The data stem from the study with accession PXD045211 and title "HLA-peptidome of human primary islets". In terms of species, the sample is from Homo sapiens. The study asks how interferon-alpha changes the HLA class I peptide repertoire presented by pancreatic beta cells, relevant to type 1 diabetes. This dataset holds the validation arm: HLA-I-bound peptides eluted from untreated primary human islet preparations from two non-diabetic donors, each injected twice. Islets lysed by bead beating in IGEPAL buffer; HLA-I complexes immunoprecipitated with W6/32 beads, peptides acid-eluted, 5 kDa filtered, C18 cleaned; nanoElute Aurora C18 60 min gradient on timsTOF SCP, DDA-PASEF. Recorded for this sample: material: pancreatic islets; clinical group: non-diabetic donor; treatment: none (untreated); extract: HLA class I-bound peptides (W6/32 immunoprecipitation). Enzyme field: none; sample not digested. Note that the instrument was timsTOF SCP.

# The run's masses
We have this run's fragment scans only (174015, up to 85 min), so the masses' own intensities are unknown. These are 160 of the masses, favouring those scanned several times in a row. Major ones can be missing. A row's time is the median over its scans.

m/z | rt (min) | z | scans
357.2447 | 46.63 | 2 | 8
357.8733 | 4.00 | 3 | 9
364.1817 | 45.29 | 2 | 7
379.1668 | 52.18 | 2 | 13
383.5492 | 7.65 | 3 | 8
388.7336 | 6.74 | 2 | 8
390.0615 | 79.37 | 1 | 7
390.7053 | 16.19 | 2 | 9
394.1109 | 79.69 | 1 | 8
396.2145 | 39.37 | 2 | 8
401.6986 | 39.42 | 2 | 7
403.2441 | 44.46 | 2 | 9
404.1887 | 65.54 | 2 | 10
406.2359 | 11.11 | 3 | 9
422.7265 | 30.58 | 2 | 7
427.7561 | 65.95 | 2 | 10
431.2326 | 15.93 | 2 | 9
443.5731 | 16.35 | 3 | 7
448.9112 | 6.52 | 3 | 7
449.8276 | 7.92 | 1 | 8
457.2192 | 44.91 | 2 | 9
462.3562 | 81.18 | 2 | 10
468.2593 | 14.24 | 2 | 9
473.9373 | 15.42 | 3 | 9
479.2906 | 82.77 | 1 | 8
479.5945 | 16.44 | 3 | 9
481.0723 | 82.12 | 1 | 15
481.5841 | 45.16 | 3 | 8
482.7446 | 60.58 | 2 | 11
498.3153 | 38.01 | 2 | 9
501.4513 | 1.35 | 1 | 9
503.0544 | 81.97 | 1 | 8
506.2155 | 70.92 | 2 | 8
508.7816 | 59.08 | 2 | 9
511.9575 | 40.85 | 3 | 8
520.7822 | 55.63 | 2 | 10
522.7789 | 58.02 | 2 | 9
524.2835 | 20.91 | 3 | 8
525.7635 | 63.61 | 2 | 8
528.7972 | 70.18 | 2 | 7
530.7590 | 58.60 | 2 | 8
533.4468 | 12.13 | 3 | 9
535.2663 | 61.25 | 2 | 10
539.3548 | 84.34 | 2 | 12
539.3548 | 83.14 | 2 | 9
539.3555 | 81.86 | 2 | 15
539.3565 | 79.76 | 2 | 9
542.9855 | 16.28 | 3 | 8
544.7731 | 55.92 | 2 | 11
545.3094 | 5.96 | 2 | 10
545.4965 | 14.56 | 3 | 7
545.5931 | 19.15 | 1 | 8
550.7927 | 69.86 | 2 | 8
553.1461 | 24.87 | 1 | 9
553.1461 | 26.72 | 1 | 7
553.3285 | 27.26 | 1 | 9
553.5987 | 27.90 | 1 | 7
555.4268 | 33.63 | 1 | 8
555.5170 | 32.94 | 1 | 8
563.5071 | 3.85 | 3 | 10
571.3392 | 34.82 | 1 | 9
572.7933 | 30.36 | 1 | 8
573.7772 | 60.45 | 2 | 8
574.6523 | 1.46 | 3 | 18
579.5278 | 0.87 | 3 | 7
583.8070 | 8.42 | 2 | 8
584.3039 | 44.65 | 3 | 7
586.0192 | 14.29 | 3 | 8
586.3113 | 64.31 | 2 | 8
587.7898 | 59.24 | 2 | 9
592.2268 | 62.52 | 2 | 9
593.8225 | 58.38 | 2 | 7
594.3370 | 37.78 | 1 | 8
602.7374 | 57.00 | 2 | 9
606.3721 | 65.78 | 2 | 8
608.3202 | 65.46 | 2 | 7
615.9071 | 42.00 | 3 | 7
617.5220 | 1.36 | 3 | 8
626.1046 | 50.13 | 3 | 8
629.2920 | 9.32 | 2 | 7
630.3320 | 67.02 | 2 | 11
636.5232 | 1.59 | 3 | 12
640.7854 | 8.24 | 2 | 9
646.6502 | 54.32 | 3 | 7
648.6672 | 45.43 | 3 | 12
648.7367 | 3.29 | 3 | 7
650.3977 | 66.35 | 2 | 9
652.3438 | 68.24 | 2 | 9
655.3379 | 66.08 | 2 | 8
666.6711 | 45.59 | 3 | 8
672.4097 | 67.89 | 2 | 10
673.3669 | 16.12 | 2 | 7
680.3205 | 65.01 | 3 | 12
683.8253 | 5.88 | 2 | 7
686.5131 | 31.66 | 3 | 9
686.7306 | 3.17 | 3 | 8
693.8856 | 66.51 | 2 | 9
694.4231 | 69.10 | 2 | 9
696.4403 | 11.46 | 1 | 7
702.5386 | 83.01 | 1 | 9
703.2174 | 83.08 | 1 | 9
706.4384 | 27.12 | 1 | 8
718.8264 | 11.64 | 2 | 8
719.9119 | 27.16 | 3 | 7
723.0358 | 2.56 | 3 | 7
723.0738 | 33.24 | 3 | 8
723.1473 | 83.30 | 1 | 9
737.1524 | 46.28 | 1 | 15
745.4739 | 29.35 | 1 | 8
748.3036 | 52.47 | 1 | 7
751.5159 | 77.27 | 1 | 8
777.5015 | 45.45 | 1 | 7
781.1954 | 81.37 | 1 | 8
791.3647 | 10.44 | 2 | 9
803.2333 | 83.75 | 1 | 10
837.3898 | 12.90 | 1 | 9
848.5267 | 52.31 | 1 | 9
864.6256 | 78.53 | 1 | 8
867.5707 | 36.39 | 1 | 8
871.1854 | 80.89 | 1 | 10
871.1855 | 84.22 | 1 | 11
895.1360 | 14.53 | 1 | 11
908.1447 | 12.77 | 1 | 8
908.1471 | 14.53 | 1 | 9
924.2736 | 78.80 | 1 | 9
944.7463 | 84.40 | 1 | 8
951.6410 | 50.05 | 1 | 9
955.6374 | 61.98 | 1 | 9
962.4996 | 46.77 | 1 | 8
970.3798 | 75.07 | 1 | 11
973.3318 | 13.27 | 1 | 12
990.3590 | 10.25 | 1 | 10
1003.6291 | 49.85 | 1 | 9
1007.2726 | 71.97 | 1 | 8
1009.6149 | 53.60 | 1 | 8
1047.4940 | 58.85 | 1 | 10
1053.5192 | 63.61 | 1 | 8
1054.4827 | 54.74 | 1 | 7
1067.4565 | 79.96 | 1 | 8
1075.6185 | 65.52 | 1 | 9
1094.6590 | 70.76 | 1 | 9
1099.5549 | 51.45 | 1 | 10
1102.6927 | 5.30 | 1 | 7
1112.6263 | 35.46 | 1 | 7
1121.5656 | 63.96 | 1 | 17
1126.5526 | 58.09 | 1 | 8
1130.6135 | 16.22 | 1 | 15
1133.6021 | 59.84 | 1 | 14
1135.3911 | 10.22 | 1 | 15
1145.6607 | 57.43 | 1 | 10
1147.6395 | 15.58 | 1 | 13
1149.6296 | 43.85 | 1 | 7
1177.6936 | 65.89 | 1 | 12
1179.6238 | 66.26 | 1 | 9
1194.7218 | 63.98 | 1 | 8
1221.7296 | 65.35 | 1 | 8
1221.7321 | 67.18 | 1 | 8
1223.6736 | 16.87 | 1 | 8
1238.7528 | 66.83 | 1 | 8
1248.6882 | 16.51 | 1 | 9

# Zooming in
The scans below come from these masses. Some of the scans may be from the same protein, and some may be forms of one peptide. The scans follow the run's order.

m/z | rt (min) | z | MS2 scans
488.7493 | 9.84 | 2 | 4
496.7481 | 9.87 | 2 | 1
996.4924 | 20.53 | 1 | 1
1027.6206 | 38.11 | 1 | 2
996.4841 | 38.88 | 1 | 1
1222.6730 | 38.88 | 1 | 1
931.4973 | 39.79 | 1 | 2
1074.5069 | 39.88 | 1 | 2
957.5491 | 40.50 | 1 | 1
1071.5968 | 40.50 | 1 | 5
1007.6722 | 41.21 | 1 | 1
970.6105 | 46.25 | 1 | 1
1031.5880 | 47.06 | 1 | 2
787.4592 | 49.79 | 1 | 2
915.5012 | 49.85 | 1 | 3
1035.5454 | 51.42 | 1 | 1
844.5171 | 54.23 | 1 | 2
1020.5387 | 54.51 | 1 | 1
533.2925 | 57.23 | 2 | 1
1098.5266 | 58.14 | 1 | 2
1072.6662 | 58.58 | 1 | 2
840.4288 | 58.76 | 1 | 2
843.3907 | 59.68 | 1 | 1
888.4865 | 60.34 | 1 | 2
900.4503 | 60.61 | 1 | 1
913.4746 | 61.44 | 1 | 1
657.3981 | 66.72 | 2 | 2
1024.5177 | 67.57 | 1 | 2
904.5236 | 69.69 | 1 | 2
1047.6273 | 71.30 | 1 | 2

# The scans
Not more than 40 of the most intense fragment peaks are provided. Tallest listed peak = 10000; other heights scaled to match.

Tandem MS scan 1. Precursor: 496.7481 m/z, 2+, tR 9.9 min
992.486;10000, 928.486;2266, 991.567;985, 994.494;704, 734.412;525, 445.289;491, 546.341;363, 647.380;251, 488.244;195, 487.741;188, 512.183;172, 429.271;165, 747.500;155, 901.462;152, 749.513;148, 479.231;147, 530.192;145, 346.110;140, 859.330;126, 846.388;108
Annotated peaks: 346.110 = b3; 445.289 = y4; 487.741 = p-H2O^2; 488.244 = p-NH3^2; 530.192 = b5-H2O; 546.341 = y5; 647.380 = y6; 734.412 = y7; 846.388 = b8; 992.486 = p
Best match: [-17.0265]-QM[+15.9949]STTARAK (90%)
Protein: Junction plakoglobin (JUP, P14923)

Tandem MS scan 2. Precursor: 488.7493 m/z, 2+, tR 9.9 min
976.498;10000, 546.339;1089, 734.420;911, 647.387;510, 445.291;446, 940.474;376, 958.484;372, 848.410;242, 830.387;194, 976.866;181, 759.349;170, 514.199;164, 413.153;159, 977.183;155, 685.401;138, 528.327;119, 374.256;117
Relative to scan 1, the neutral mass is about 16.00 Da lighter. The peaks in common include that scan's y4, y5, y6 and y7. Shifted by that mass: that scan's b8 to 830.387.
Annotated peaks: 374.256 = y3; 413.153 = b4-H2O; 445.291 = y4; 514.199 = b5-H2O; 528.327 = y5-H2O; 546.339 = y5; 647.387 = y6; 734.420 = y7; 759.349 = b7; 830.387 = b8; 976.498 = p
Best match: [-17.0265]-QMSTTARAK (99%)
Protein: Junction plakoglobin (JUP, P14923)

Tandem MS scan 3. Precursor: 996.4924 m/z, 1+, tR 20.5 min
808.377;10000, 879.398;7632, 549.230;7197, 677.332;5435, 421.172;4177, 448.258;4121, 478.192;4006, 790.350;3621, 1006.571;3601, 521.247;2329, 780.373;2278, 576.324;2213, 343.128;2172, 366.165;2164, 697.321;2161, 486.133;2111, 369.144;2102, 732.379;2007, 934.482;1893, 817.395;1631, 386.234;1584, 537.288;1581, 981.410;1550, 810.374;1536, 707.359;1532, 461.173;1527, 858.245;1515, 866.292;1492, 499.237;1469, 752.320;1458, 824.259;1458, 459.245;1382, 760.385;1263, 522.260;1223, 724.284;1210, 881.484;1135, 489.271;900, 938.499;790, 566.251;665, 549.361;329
Annotated peaks: 421.172 = b3; 448.258 = y4; 461.173 = b4-NH3; 478.192 = b4; 549.230 = b5; 576.324 = y6; 677.332 = b6; 780.373 = a7; 790.350 = b7-H2O; 808.377 = b7; 879.398 = b8
Best match: YQEGAKMAV (99%)
Protein: Junction plakoglobin (JUP, P14923)

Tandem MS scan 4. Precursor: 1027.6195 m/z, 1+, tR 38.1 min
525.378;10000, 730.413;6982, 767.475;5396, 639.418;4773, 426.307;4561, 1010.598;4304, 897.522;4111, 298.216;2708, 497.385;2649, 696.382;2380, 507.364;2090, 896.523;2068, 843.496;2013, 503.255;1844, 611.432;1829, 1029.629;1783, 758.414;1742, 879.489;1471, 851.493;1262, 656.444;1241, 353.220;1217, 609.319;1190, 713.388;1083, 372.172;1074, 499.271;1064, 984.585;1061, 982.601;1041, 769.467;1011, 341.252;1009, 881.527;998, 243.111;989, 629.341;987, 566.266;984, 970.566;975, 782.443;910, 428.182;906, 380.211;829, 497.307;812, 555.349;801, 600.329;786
Annotated peaks: 243.111 = NQ internal; 298.216 = b3; 341.252 = LKV internal; 426.307 = b4; 497.385 = a5; 503.255 = y4; 507.364 = b5-H2O; 525.378 = b5; 611.432 = a6; 639.418 = b6; 713.388 = y6-NH3; 730.413 = y6; 767.475 = b7; 843.496 = y7; 879.489 = b8-NH3; 896.523 = b8; 1010.598 = p-NH3
Best match: ALLKVNQEL (99%)
Protein: Sorting and assembly machinery component 50 homolog (SAMM50, Q9Y512)

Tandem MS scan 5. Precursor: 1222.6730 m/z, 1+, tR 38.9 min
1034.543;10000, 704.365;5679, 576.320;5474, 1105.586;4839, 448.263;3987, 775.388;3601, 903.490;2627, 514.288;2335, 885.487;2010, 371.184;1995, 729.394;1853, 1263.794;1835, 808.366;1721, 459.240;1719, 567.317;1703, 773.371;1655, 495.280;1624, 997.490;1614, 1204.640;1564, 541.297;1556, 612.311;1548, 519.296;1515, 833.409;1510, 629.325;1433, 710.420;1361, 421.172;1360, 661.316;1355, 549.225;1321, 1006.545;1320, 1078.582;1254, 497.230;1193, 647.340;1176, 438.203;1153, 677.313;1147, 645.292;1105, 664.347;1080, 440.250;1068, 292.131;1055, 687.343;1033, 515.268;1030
Against scan 3, this peptide measures about 226.18 Da heavier. Shared peaks include that scan's y4 and y6. Moved by the same mass: scan 3's b3 to 647.340 (b5 here), b4 to 704.365 (b6 here), b7 to 1034.543 (b9 here), b8 to 1105.586 (b10 here).
Annotated peaks: 292.131 = YQ internal; 421.172 = YQE internal; 448.263 = y4; 519.296 = y5; 576.320 = y6; 629.325 = b5-H2O; 647.340 = b5; 687.343 = b6-NH3; 704.365 = b6; 775.388 = b7; 833.409 = y8; 885.487 = b8-H2O; 903.490 = b8; 1006.545 = a9; 1034.543 = b9; 1105.586 = b10; 1204.640 = p-H2O
Best match: LLYQEGAKMAV (99%)
Protein: Junction plakoglobin (JUP, P14923)

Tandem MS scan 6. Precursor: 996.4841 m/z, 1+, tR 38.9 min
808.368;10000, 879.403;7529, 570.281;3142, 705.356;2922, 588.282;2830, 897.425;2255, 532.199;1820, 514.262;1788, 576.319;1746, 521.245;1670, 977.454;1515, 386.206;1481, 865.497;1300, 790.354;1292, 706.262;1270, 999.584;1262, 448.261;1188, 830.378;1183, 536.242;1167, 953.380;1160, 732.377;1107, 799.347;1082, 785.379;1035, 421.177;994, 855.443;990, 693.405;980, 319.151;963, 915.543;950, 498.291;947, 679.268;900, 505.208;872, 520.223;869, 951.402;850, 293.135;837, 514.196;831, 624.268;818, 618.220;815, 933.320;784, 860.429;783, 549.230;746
Same precursor as scan 3, but 18 min later. Shared peaks include scan 3's b3, b5, b7, b8, y4 and y6.
Annotated peaks: 386.206 = EGAK internal; 421.177 = b3; 448.261 = y4; 521.245 = a5; 532.199 = b5-NH3; 549.230 = b5; 576.319 = y6; 705.356 = y7; 790.354 = b7-H2O; 808.368 = b7; 879.403 = b8
Best match: YQEGAKMAV (99%)
Protein: Junction plakoglobin (JUP, P14923)

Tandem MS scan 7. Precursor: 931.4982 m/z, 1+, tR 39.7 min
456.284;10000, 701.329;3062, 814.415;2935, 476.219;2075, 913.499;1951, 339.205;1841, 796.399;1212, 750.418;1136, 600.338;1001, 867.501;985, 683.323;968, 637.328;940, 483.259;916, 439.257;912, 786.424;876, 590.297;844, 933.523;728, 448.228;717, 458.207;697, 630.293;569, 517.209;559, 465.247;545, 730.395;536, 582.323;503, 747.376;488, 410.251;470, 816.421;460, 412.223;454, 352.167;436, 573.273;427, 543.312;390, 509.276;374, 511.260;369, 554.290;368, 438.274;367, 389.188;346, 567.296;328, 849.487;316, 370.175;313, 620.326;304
Annotated peaks: 339.205 = PQL internal; 370.175 = GSPQ internal; 389.188 = b4; 412.223 = b5-CH4SO; 438.274 = y4-H2O; 439.257 = y4-NH3; 448.228 = a5; 456.284 = y4; 458.207 = b5-H2O; 476.219 = b5; 509.276 = b6-CH4SO; 543.312 = y5; 573.273 = b6; 582.323 = y6-H2O; 600.338 = y6; 637.328 = b7-CH4SO; 683.323 = b7-H2O; 701.329 = b7; 747.376 = y7; 750.418 = b8-CH4SO; 786.424 = a8; 796.399 = b8-H2O; 814.415 = b8; 867.501 = p-CH4SO
Best match: ALM[+15.9949]GSPQLV (99%)
Protein: Junction plakoglobin (JUP, P14923)

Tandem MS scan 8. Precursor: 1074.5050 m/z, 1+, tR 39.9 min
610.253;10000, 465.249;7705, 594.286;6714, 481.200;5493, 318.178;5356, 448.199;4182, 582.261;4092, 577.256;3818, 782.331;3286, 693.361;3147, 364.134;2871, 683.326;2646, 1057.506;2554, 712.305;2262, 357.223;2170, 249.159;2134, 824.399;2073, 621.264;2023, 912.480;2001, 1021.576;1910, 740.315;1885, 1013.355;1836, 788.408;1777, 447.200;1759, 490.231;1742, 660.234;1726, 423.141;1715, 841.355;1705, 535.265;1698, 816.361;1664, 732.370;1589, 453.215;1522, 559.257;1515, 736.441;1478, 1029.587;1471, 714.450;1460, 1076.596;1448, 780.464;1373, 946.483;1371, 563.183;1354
Annotated peaks: 318.178 = y3; 453.215 = a4; 465.249 = y4; 481.200 = b4; 490.231 = VEFN internal; 577.256 = y5-NH3; 582.261 = a5; 594.286 = y5; 610.253 = b5; 693.361 = y6; 824.399 = y7
Best match: YSMVEFNGK (99%)
Protein: DNA damage-binding protein 1 (DDB1, Q16531)

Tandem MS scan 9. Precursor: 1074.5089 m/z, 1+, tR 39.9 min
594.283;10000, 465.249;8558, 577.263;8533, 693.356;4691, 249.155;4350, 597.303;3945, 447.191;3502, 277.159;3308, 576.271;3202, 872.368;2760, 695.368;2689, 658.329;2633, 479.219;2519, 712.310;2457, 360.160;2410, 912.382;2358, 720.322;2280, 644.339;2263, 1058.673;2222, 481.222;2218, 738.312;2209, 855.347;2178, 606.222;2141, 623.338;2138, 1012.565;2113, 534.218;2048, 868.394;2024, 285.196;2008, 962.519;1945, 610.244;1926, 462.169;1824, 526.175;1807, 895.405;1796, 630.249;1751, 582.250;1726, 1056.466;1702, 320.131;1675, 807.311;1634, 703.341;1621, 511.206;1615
Same precursor as scan 8 and at about the same time. The peaks in common include that scan's b5, y4, y5 and y6.
Annotated peaks: 360.160 = MVE internal; 447.191 = SMVE internal; 465.249 = y4; 481.222 = b4; 576.271 = y5-H2O; 577.263 = y5-NH3; 582.250 = a5; 594.283 = y5; 610.244 = b5; 693.356 = y6; 1056.466 = p-H2O
Best match: YSMVEFNGK (90%)
Protein: DNA damage-binding protein 1 (DDB1, Q16531)

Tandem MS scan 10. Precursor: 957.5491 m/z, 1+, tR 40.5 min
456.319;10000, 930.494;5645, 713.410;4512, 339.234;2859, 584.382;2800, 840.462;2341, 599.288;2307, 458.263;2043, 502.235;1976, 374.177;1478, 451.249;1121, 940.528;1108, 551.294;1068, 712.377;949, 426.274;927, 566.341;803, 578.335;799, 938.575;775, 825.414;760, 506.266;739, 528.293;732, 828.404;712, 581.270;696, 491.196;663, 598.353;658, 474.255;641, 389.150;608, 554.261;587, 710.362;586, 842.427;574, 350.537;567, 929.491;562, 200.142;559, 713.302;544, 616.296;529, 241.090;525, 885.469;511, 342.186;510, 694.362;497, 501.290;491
Annotated peaks: 374.177 = b3; 389.150 = MEQ internal; 456.319 = y4; 502.235 = b4; 581.270 = b5-H2O; 584.382 = y5; 599.288 = b5; 694.362 = b6-H2O; 712.377 = b6; 713.410 = y6; 840.462 = b7; 940.528 = p-NH3
Best match: LMEQPIKV (99%)
Protein: Junction plakoglobin (JUP, P14923)

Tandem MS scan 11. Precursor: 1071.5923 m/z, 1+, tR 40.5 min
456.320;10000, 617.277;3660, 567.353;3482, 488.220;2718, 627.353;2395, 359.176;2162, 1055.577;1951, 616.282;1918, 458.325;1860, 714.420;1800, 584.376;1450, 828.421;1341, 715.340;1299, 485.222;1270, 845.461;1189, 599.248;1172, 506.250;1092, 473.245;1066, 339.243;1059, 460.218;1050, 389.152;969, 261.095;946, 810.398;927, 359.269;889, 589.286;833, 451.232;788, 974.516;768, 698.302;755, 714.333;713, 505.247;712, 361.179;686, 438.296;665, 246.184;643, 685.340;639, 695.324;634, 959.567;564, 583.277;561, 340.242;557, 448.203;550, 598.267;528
Relative to scan 10, this peptide measures about 114.04 Da heavier. The peaks in common include scan 10's y4 and y5. Shifted by that mass: that scan's b3 to 488.220 (b4 here), b4 to 616.282 (b5 here).
Annotated peaks: 246.184 = y2; 261.095 = ME internal; 339.243 = PIK internal; 340.242 = PIK internal 13C; 359.176 = b3; 359.269 = y3; 389.152 = MEQ internal; 456.320 = y4; 460.218 = a4; 488.220 = b4; 567.353 = y5-NH3; 584.376 = y5; 598.267 = b5-H2O; 599.248 = b5-NH3; 616.282 = b5; 695.324 = b6-H2O
Best match: NLMEQPIKV (99%)
Protein: Junction plakoglobin (JUP, P14923)

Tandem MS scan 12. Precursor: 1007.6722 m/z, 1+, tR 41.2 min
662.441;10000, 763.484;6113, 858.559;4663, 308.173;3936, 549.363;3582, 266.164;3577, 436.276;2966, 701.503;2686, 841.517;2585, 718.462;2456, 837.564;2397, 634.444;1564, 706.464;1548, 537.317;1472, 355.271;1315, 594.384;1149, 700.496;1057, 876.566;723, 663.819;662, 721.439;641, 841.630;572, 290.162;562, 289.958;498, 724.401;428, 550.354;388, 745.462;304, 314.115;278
Annotated peaks: 266.164 = HK internal; 308.173 = b3; 355.271 = KLL internal; 436.276 = b4; 549.363 = b5; 634.444 = a6; 662.441 = b6; 700.496 = y6; 745.462 = b7-H2O; 763.484 = b7; 837.564 = y7; 858.559 = b8-H2O; 876.566 = b8
Best match: AVHKLLTLI (99%)
Protein: DNA mismatch repair protein Msh6 (MSH6, P52701)

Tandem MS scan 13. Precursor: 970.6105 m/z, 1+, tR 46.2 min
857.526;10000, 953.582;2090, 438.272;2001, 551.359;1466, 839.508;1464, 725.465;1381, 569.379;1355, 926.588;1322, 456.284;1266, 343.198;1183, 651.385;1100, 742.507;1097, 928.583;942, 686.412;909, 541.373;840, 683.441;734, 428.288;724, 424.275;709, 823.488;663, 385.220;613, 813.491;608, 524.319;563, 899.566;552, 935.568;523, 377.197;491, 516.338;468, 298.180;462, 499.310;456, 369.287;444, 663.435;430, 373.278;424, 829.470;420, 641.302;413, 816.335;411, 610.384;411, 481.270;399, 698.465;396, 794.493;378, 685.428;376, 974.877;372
Annotated peaks: 343.198 = b4; 428.288 = a5; 438.272 = b5-H2O; 456.284 = b5; 551.359 = b6-H2O; 685.428 = y6; 725.465 = b7; 839.508 = b8; 899.566 = y8; 953.582 = p-NH3
Best match: ATIGLIRNL (99%)
Protein: Junction plakoglobin (JUP, P14923)

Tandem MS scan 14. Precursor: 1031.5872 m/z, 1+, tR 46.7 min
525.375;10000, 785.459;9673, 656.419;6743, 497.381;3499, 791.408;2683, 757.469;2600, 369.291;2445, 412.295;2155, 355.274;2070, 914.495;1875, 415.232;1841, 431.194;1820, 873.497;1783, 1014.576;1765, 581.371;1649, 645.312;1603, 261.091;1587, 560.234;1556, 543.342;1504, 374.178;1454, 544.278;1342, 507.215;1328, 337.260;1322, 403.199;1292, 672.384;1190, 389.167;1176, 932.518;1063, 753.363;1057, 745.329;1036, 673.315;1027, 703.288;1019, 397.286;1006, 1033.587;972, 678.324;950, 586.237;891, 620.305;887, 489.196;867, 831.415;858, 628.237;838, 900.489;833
Annotated peaks: 261.091 = ME internal; 355.274 = b3; 374.178 = IME internal; 397.286 = IIGI internal; 412.295 = b4; 431.194 = GIME internal; 489.196 = y4-H2O; 497.381 = a5; 507.215 = y4; 525.375 = b5; 620.305 = y5; 656.419 = b6; 757.469 = a7; 785.459 = b7; 914.495 = b8; 1014.576 = p-NH3
Best match: KIIGIMEEV (99%)
Protein: DNA mismatch repair protein Msh6 (MSH6, P52701)

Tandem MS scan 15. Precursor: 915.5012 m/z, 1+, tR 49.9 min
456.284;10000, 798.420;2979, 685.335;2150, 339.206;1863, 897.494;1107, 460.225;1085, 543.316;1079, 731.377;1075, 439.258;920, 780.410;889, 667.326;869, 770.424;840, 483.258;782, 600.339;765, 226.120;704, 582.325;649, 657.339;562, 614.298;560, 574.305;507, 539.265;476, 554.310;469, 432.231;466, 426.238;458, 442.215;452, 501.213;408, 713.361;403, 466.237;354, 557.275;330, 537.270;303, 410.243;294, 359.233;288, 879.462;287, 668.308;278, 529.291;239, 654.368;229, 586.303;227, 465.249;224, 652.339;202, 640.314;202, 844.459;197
Compared with scan 7, the neutral mass is about 16.00 Da lighter. The peaks in common include that scan's y4, y5 and y6. Moved by the same mass: scan 7's b5 to 460.225, b6 to 557.275, b7 to 685.335, b8 to 798.420, y7 to 731.377.
Annotated peaks: 226.120 = PQ internal; 339.206 = PQL internal; 359.233 = y3; 426.238 = SPQL internal; 432.231 = a5; 439.258 = y4-NH3; 442.215 = b5-H2O; 456.284 = y4; 460.225 = b5; 539.265 = b6-H2O; 543.316 = y5; 557.275 = b6; 582.325 = y6-H2O; 600.339 = y6; 657.339 = a7; 667.326 = b7-H2O; 668.308 = b7-NH3; 685.335 = b7; 713.361 = y7-H2O; 731.377 = y7; 770.424 = a8; 780.410 = b8-H2O; 798.420 = b8; 844.459 = y8; 897.494 = p-H2O
Best match: ALMGSPQLV (99%)
Protein: Junction plakoglobin (JUP, P14923)

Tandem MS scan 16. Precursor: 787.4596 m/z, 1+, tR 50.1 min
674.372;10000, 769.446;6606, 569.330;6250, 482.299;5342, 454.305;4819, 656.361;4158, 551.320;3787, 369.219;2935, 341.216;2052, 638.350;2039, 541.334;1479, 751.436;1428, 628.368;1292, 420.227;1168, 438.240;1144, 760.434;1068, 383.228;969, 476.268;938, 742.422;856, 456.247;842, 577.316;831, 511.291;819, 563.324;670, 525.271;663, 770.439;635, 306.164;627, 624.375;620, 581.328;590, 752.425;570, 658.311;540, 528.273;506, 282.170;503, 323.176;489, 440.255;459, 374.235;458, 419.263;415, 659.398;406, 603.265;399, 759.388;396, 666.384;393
Annotated peaks: 306.164 = y3; 341.216 = a4; 369.219 = b4; 419.263 = y4; 454.305 = a5; 456.247 = PTGLS internal; 476.268 = y5; 482.299 = b5; 541.334 = a6; 551.320 = b6-H2O; 569.330 = b6; 577.316 = y6; 628.368 = a7; 638.350 = b7-H2O; 656.361 = b7; 674.372 = y7; 769.446 = p-H2O; 770.439 = p-NH3
Best match: LPTGLSSL (85%); else LPTGSSLL (10%)
Protein: MIF4G domain-containing protein (MIF4GD, A9UHW6)

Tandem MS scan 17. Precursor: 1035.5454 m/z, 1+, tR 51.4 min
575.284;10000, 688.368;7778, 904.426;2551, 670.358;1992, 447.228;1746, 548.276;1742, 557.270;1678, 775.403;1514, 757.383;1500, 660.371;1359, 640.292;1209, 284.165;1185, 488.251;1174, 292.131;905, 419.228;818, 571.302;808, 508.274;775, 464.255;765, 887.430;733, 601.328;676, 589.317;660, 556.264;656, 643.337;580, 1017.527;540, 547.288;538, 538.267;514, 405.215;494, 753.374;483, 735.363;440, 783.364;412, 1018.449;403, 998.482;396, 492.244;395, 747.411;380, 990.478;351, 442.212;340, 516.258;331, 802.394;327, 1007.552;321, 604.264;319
Annotated peaks: 284.165 = b3; 292.131 = YQ internal; 405.215 = YQI internal; 419.228 = a4; 447.228 = b4; 488.251 = PVYQ internal; 492.244 = YQIS internal; 547.288 = a5; 557.270 = b5-H2O; 571.302 = y5-H2O; 575.284 = b5; 589.317 = y5; 601.328 = PVYQI internal; 660.371 = a6; 670.358 = b6-H2O; 688.368 = b6; 735.363 = y6-NH3; 747.411 = a7; 757.383 = b7-H2O; 775.403 = b7; 887.430 = b8-NH3; 904.426 = b8; 1017.527 = p-H2O
Best match: SPVYQISEL (99%)
Protein: Protein BTG3 (BTG3, Q14201)

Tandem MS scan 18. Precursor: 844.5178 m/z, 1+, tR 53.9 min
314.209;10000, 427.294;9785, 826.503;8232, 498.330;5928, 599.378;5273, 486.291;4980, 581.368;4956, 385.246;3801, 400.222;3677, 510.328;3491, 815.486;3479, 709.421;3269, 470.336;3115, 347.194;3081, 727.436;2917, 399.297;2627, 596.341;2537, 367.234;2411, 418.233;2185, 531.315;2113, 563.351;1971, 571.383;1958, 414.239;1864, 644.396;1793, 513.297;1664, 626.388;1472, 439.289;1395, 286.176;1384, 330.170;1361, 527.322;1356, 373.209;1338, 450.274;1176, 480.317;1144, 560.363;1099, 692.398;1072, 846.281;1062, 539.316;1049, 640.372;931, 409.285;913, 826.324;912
Annotated peaks: 286.176 = LAT internal; 314.209 = b3; 347.194 = y3; 399.297 = a4; 400.222 = y4-H2O; 409.285 = b4-H2O; 414.239 = LATQ internal; 418.233 = y4; 427.294 = b4; 470.336 = a5; 480.317 = b5-H2O; 498.330 = b5; 531.315 = y5; 571.383 = a6; 581.368 = b6-H2O; 599.378 = b6; 626.388 = y6-H2O; 644.396 = y6; 709.421 = b7-H2O; 727.436 = b7; 826.503 = p-H2O
Best match: SLLLATQV (98%)
Protein: Junction plakoglobin (JUP, P14923)

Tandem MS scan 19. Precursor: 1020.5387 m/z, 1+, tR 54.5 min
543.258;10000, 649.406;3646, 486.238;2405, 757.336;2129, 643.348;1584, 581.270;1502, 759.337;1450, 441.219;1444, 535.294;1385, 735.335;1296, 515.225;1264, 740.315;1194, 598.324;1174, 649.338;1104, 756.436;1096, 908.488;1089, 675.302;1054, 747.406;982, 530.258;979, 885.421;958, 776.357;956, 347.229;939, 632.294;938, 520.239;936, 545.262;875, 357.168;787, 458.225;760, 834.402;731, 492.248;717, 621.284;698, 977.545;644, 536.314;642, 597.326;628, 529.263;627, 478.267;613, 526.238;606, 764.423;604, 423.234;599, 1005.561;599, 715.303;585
Annotated peaks: 347.229 = y3; 478.267 = y4; 486.238 = b4; 526.238 = b5-NH3; 535.294 = y5; 543.258 = b5; 649.338 = y6; 757.336 = b7-H2O
Best match: [-17.0265]-QLFNGMTVK (90%)
Protein: E3 ubiquitin-protein ligase listerin (LTN1, O94822)

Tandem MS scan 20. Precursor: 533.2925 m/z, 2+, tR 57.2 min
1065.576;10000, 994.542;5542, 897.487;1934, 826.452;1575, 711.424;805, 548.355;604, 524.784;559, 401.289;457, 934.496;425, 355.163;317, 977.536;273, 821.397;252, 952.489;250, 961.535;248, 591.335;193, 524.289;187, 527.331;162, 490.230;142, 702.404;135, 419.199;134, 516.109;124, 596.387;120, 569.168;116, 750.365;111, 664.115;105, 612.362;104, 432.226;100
Annotated peaks: 355.163 = b4; 401.289 = y3; 524.289 = p-H2O^2; 524.784 = p-NH3^2; 548.355 = y4; 711.424 = y5; 750.365 = PADYFR internal; 821.397 = b7; 826.452 = y6; 897.487 = y7; 994.542 = y8; 1065.576 = p
Best match: APADYFRIL (99%)
Protein: Nucleoporin p58/p45 (NUP58, Q9BVL2)

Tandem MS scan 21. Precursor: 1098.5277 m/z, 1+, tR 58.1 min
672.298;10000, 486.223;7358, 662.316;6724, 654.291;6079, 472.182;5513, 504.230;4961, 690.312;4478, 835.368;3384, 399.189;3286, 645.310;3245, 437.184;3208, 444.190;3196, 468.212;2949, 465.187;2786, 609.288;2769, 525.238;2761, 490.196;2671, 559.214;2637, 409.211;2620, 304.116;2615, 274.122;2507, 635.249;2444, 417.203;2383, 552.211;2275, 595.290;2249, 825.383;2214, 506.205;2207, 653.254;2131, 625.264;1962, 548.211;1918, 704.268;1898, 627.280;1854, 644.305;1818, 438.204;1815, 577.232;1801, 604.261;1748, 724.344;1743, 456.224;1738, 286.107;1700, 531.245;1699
Annotated peaks: 286.107 = SES-H2O internal; 304.116 = SES internal; 399.189 = b4-H2O; 409.211 = y3; 417.203 = b4; 437.184 = SWY internal; 486.223 = b5-H2O; 490.196 = SESW internal; 504.230 = b5; 595.290 = y4; 662.316 = a6; 672.298 = b6-H2O; 690.312 = b6; 835.368 = b7-H2O
Best match: SLSESWYNL (90%)
Protein: DNA damage-binding protein 1 (DDB1, Q16531)

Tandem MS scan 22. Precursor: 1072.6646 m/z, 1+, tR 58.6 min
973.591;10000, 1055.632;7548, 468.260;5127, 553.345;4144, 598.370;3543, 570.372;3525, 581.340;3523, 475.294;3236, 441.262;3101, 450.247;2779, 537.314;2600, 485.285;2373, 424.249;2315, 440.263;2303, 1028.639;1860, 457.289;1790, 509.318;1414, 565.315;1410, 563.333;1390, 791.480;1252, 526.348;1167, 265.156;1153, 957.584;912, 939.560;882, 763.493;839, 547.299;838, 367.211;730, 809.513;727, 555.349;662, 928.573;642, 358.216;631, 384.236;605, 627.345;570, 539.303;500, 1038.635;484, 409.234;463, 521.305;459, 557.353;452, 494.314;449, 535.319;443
Annotated peaks: 265.156 = y2; 358.216 = PLF internal; 384.236 = b3; 457.289 = y4-H2O; 468.260 = b4-NH3; 475.294 = y4; 485.285 = b4; 570.372 = a5; 581.340 = b5-NH3; 598.370 = b5; 791.480 = b7-NH3; 1055.632 = p-NH3
Best match: RLNTIPLFV (99%)
Protein: Junction plakoglobin (JUP, P14923)

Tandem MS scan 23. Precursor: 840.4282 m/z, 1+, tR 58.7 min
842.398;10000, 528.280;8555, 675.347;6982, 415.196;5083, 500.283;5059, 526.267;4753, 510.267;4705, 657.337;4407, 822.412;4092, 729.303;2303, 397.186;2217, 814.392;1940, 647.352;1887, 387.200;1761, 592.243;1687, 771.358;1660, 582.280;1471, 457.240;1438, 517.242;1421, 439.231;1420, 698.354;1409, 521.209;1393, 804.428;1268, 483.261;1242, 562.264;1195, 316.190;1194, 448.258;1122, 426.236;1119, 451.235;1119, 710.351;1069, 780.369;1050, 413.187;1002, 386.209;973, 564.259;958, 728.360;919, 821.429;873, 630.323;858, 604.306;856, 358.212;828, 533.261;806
Annotated peaks: 387.200 = a5; 397.186 = b5-H2O; 415.196 = b5; 426.236 = y3; 500.283 = a6; 510.267 = b6-H2O; 528.280 = b6; 647.352 = a7; 657.337 = b7-H2O; 675.347 = b7; 822.412 = p-H2O
Best match: GNATAIFF (65%); else AAGSGALFF (15%)

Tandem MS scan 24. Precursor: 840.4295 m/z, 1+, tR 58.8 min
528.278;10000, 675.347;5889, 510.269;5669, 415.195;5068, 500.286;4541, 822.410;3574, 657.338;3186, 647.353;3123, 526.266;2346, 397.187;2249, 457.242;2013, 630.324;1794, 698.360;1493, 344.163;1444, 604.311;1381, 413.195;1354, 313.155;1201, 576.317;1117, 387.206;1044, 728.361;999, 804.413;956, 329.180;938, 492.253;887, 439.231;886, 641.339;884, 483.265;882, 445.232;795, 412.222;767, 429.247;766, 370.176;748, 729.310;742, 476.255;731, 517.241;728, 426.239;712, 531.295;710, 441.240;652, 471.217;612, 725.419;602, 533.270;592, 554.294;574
Annotated peaks: 313.155 = y2; 329.180 = SGAL internal; 397.187 = b6-H2O; 415.195 = b6; 426.239 = y3; 500.286 = a7; 510.269 = b7-H2O; 528.278 = b7; 554.294 = y5; 641.339 = y6; 647.353 = a8; 657.338 = b8-H2O; 675.347 = b8; 698.360 = y7; 822.410 = p-H2O
Best match: AAGSGALFF (99%)
Protein: Lysoplasmalogenase TMEM86A (TMEM86A, Q8N2M4)

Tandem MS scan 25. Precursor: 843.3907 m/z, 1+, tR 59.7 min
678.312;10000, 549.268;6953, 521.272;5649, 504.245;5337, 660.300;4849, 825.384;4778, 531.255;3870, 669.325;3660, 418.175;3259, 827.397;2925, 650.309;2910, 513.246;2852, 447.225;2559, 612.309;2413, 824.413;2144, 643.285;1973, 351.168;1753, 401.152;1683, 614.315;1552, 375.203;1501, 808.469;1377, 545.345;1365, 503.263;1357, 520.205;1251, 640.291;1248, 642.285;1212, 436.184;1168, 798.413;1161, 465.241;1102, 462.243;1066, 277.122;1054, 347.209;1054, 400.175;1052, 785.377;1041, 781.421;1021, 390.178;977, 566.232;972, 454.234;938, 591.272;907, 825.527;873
Annotated peaks: 277.122 = y2-H2O; 375.203 = GFGL internal; 418.175 = b5-H2O; 436.184 = b5; 447.225 = y4-H2O; 465.241 = y4; 521.272 = a6; 531.255 = b6-H2O; 549.268 = b6; 612.309 = y5; 650.309 = a7; 660.300 = b7-H2O; 669.325 = y6; 678.312 = b7; 825.384 = p-H2O
Best match: SSGFGLEF (99%)
Protein: Activating signal cointegrator 1 (TRIP4, Q15650)

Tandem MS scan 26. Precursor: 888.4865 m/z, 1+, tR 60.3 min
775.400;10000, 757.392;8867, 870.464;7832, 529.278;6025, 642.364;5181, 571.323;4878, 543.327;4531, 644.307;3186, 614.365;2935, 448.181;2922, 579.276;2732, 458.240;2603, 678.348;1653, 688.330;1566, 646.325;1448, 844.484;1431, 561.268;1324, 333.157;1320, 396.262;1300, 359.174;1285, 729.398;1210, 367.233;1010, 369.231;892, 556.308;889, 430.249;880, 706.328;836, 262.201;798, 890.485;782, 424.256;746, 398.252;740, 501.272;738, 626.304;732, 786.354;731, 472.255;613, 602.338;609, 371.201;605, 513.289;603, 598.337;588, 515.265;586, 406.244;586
Annotated peaks: 333.157 = GGFA internal; 367.233 = b4; 396.262 = a5; 406.244 = b5-H2O; 424.256 = b5; 458.240 = PVGGF internal; 529.278 = PVGGFA internal; 543.327 = a6; 561.268 = y6-H2O; 571.323 = b6; 579.276 = y6; 614.365 = a7; 642.364 = b7; 678.348 = y7; 729.398 = a8; 757.392 = b8; 775.400 = y8; 870.464 = p-H2O
Best match: LPVGGFADL (99%)
Protein: E3 ubiquitin-protein ligase Itchy homolog (ITCH, Q96J02)

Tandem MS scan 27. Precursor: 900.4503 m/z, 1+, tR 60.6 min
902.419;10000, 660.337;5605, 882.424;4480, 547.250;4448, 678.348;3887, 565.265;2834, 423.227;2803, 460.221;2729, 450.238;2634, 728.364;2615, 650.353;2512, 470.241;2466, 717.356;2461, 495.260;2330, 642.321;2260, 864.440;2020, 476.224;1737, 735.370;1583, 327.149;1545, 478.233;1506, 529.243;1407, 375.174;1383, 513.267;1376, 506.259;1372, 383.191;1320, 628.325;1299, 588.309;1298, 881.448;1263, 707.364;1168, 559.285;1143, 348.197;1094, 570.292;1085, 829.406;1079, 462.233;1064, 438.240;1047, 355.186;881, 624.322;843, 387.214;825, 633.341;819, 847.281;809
Annotated peaks: 348.197 = FSL internal; 423.227 = y4; 450.238 = a5; 460.221 = b5-H2O; 478.233 = b5; 547.250 = b6-H2O; 565.265 = b6; 570.292 = y5; 650.353 = a7; 660.337 = b7-H2O; 678.348 = b7; 717.356 = b8-H2O; 728.364 = y7; 735.370 = b8; 829.406 = y8; 882.424 = p-H2O
Best match: ATTGFSLGF (99%)
Protein: Nucleoporin p58/p45 (NUP58, Q9BVL2)

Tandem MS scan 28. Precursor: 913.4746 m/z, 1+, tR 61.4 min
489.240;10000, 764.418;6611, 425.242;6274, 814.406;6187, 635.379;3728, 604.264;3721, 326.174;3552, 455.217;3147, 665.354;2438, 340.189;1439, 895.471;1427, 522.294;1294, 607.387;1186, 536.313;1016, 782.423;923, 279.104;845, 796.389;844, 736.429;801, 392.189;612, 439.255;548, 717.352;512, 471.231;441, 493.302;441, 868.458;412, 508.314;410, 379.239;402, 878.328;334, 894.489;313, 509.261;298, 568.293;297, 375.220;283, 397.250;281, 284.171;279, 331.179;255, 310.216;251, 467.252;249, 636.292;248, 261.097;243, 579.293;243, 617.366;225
Annotated peaks: 279.104 = y2; 310.216 = b3; 326.174 = PLD internal; 340.189 = PLE internal; 392.189 = y3; 397.250 = a4; 425.242 = b4; 439.255 = LDPL internal; 455.217 = DPLE internal; 471.231 = y4-H2O; 489.240 = y4; 522.294 = b5; 536.313 = PLDPL internal; 604.264 = y5; 607.387 = a6; 617.366 = b6-H2O; 635.379 = b6; 665.354 = PLDPLE internal; 717.352 = y6; 736.429 = a7; 764.418 = b7; 796.389 = y7-H2O; 814.406 = y7; 895.471 = p-H2O
Best match: VPLDPLEM (99%)
Protein: Junction plakoglobin (JUP, P14923)

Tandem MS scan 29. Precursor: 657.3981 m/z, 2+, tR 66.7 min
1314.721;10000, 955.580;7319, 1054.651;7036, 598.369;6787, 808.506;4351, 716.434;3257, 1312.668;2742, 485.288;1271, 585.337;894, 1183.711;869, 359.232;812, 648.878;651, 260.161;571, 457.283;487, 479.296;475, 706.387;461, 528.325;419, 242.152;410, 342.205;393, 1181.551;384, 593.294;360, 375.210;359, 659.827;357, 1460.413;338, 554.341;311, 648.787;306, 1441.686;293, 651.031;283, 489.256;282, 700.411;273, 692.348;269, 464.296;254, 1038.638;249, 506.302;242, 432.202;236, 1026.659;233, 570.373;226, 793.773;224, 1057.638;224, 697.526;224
Against scan 22, this peptide measures about 241.12 Da heavier. Shared peaks include that scan's b4 and b5. Shifted by that mass: that scan's y4 to 716.434 (y6 here).
Annotated peaks: 242.152 = y2-H2O; 260.161 = y2; 342.205 = y3-NH3; 359.232 = y3; 375.210 = FVQ internal; 457.283 = PLFV internal; 485.288 = b4; 506.302 = y4; 570.373 = a5; 585.337 = PLFVQ internal; 598.369 = b5; 716.434 = y6; 808.506 = b7; 955.580 = b8; 1026.659 = a9; 1054.651 = b9
Best match: RLNTIPLFVQL (99%)
Protein: Junction plakoglobin (JUP, P14923)

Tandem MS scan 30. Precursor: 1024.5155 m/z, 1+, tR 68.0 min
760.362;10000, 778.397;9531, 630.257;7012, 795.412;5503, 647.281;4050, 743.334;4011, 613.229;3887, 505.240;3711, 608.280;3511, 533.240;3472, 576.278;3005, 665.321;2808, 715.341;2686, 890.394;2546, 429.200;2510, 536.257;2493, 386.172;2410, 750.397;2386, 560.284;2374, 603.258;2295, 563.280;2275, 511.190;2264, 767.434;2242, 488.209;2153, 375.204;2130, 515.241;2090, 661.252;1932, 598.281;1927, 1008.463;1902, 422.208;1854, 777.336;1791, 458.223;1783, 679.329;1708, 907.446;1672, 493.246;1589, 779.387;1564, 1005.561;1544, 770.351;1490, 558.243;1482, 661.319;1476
Annotated peaks: 375.204 = FNL internal; 386.172 = b4; 505.240 = a5; 515.241 = b5-H2O; 533.240 = b5; 630.257 = b6-NH3; 647.281 = b6; 743.334 = b7-NH3; 760.362 = b7; 890.394 = b8-NH3; 907.446 = b8
Best match: AENAFNLFV (99%)
Protein: DNA damage-binding protein 1 (DDB1, Q16531)

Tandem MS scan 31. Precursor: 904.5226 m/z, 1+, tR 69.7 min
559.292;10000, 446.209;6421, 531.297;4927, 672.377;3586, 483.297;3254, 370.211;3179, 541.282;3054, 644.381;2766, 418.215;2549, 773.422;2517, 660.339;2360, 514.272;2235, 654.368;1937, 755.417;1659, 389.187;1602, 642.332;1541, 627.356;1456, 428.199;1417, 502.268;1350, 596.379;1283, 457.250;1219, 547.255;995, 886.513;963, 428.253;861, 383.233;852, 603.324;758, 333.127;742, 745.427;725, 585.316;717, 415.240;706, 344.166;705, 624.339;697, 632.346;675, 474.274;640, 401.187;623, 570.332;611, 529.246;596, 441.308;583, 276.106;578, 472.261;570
Annotated peaks: 276.106 = SGM internal; 389.187 = LSGM internal; 415.240 = GMIL internal; 418.215 = a5; 428.199 = b5-H2O; 441.308 = y4-H2O; 446.209 = b5; 531.297 = a6; 541.282 = b6-H2O; 559.292 = b6; 644.381 = a7; 654.368 = b7-H2O; 672.377 = b7; 745.427 = a8; 755.417 = b8-H2O; 773.422 = b8; 886.513 = p-H2O
Best match: GLSGMILTL (99%)
Protein: Zinc phosphodiesterase ELAC protein 2 (ELAC2, Q9BQ52)

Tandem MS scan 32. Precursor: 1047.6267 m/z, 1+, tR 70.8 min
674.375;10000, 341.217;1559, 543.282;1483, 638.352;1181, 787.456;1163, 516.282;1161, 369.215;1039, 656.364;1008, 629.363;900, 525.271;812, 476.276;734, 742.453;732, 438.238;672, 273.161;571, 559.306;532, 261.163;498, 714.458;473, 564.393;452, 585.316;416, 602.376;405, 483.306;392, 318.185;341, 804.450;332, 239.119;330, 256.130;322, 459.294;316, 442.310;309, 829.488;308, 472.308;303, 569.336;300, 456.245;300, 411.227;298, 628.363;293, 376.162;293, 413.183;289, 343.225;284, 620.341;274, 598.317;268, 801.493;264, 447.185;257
Relative to scan 16, the neutral mass is about 260.17 Da heavier. Shared peaks include scan 16's y5 and y7. Moved by the same mass: that scan's b5 to 742.453 (b7 here), b6 to 829.488 (b8 here).
Annotated peaks: 256.130 = PTG internal; 261.163 = b2; 369.215 = LPTG internal; 456.245 = PTGLS internal; 476.276 = y5; 543.282 = PTGLSS internal; 559.306 = y6-H2O; 629.363 = b6; 656.364 = y7-H2O; 674.375 = y7; 714.458 = a7; 742.453 = b7; 787.456 = y8; 801.493 = a8; 829.488 = b8
Best match: FLLPTGLSSL (99%)
Protein: MIF4G domain-containing protein (MIF4GD, A9UHW6)

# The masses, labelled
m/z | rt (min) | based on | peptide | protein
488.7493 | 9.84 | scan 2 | [-17.0265]-QMSTTARAK | JUP
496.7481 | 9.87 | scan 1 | [-17.0265]-QM[+15.9949]STTARAK | JUP
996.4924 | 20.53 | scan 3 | YQEGAKMAV | JUP
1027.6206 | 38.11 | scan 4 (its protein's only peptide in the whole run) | ALLKVNQEL | SAMM50 (rests on one peptide)
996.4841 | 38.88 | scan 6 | YQEGAKMAV | JUP
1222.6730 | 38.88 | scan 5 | LLYQEGAKMAV | JUP
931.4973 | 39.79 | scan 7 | ALM[+15.9949]GSPQLV | JUP
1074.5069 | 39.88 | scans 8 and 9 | YSMVEFNGK | DDB1
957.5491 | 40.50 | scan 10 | LMEQPIKV | JUP
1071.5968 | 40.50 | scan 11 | NLMEQPIKV | JUP
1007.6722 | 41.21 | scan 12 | AVHKLLTLI | MSH6
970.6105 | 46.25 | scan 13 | ATIGLIRNL | JUP
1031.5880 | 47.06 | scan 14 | KIIGIMEEV | MSH6
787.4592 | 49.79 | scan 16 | LPTGLSSL | MIF4GD
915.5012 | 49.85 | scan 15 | ALMGSPQLV | JUP
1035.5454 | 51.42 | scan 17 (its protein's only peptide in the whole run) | SPVYQISEL | BTG3 (rests on one peptide)
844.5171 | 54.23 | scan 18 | SLLLATQV | JUP
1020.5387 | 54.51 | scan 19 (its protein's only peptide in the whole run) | [-17.0265]-QLFNGMTVK | LTN1 (rests on one peptide)
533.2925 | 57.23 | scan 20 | APADYFRIL | NUP58
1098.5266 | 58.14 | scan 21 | SLSESWYNL | DDB1
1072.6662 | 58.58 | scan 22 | RLNTIPLFV | JUP
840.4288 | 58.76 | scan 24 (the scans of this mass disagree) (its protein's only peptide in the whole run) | AAGSGALFF | TMEM86A (rests on one peptide)
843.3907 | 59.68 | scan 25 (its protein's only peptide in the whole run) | SSGFGLEF | TRIP4 (rests on one peptide)
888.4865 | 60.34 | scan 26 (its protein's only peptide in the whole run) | LPVGGFADL | ITCH (rests on one peptide)
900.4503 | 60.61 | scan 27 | ATTGFSLGF | NUP58
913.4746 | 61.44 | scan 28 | VPLDPLEM | JUP
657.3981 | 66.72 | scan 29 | RLNTIPLFVQL | JUP
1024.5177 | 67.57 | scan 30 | AENAFNLFV | DDB1
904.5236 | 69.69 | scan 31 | GLSGMILTL | ELAC2
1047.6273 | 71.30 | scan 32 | FLLPTGLSSL | MIF4GD

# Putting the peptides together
- Scans 1, 2, 3, 5, 6, 7, 10, 11, 13, 15, 18, 22, 28 and 29: 11 peptides of Junction plakoglobin (JUP, P14923). These scans cover residues 5-13, 75-83, 99-106, 178-186, 254-264, 500-508, 582-592 and 709-716 of its 745 residues.
- Scans 8, 9, 21 and 30: 3 peptides of DNA damage-binding protein 1 (DDB1, Q16531). These scans cover residues 871-879, 968-976 and 1042-1050 of its 1140 residues.
- Scans 12 and 14: 2 peptides of DNA mismatch repair protein Msh6 (MSH6, P52701). These scans cover residues 870-878 and 1349-1357 of its 1360 residues.
- Scans 16 and 32: 2 peptides of MIF4G domain-containing protein (MIF4GD, A9UHW6). These scans cover residues 181-190 of its 222 residues.
- Scans 20 and 27: 2 peptides of Nucleoporin p58/p45 (NUP58, Q9BVL2). These scans cover residues 104-112 and 341-349 of its 599 residues.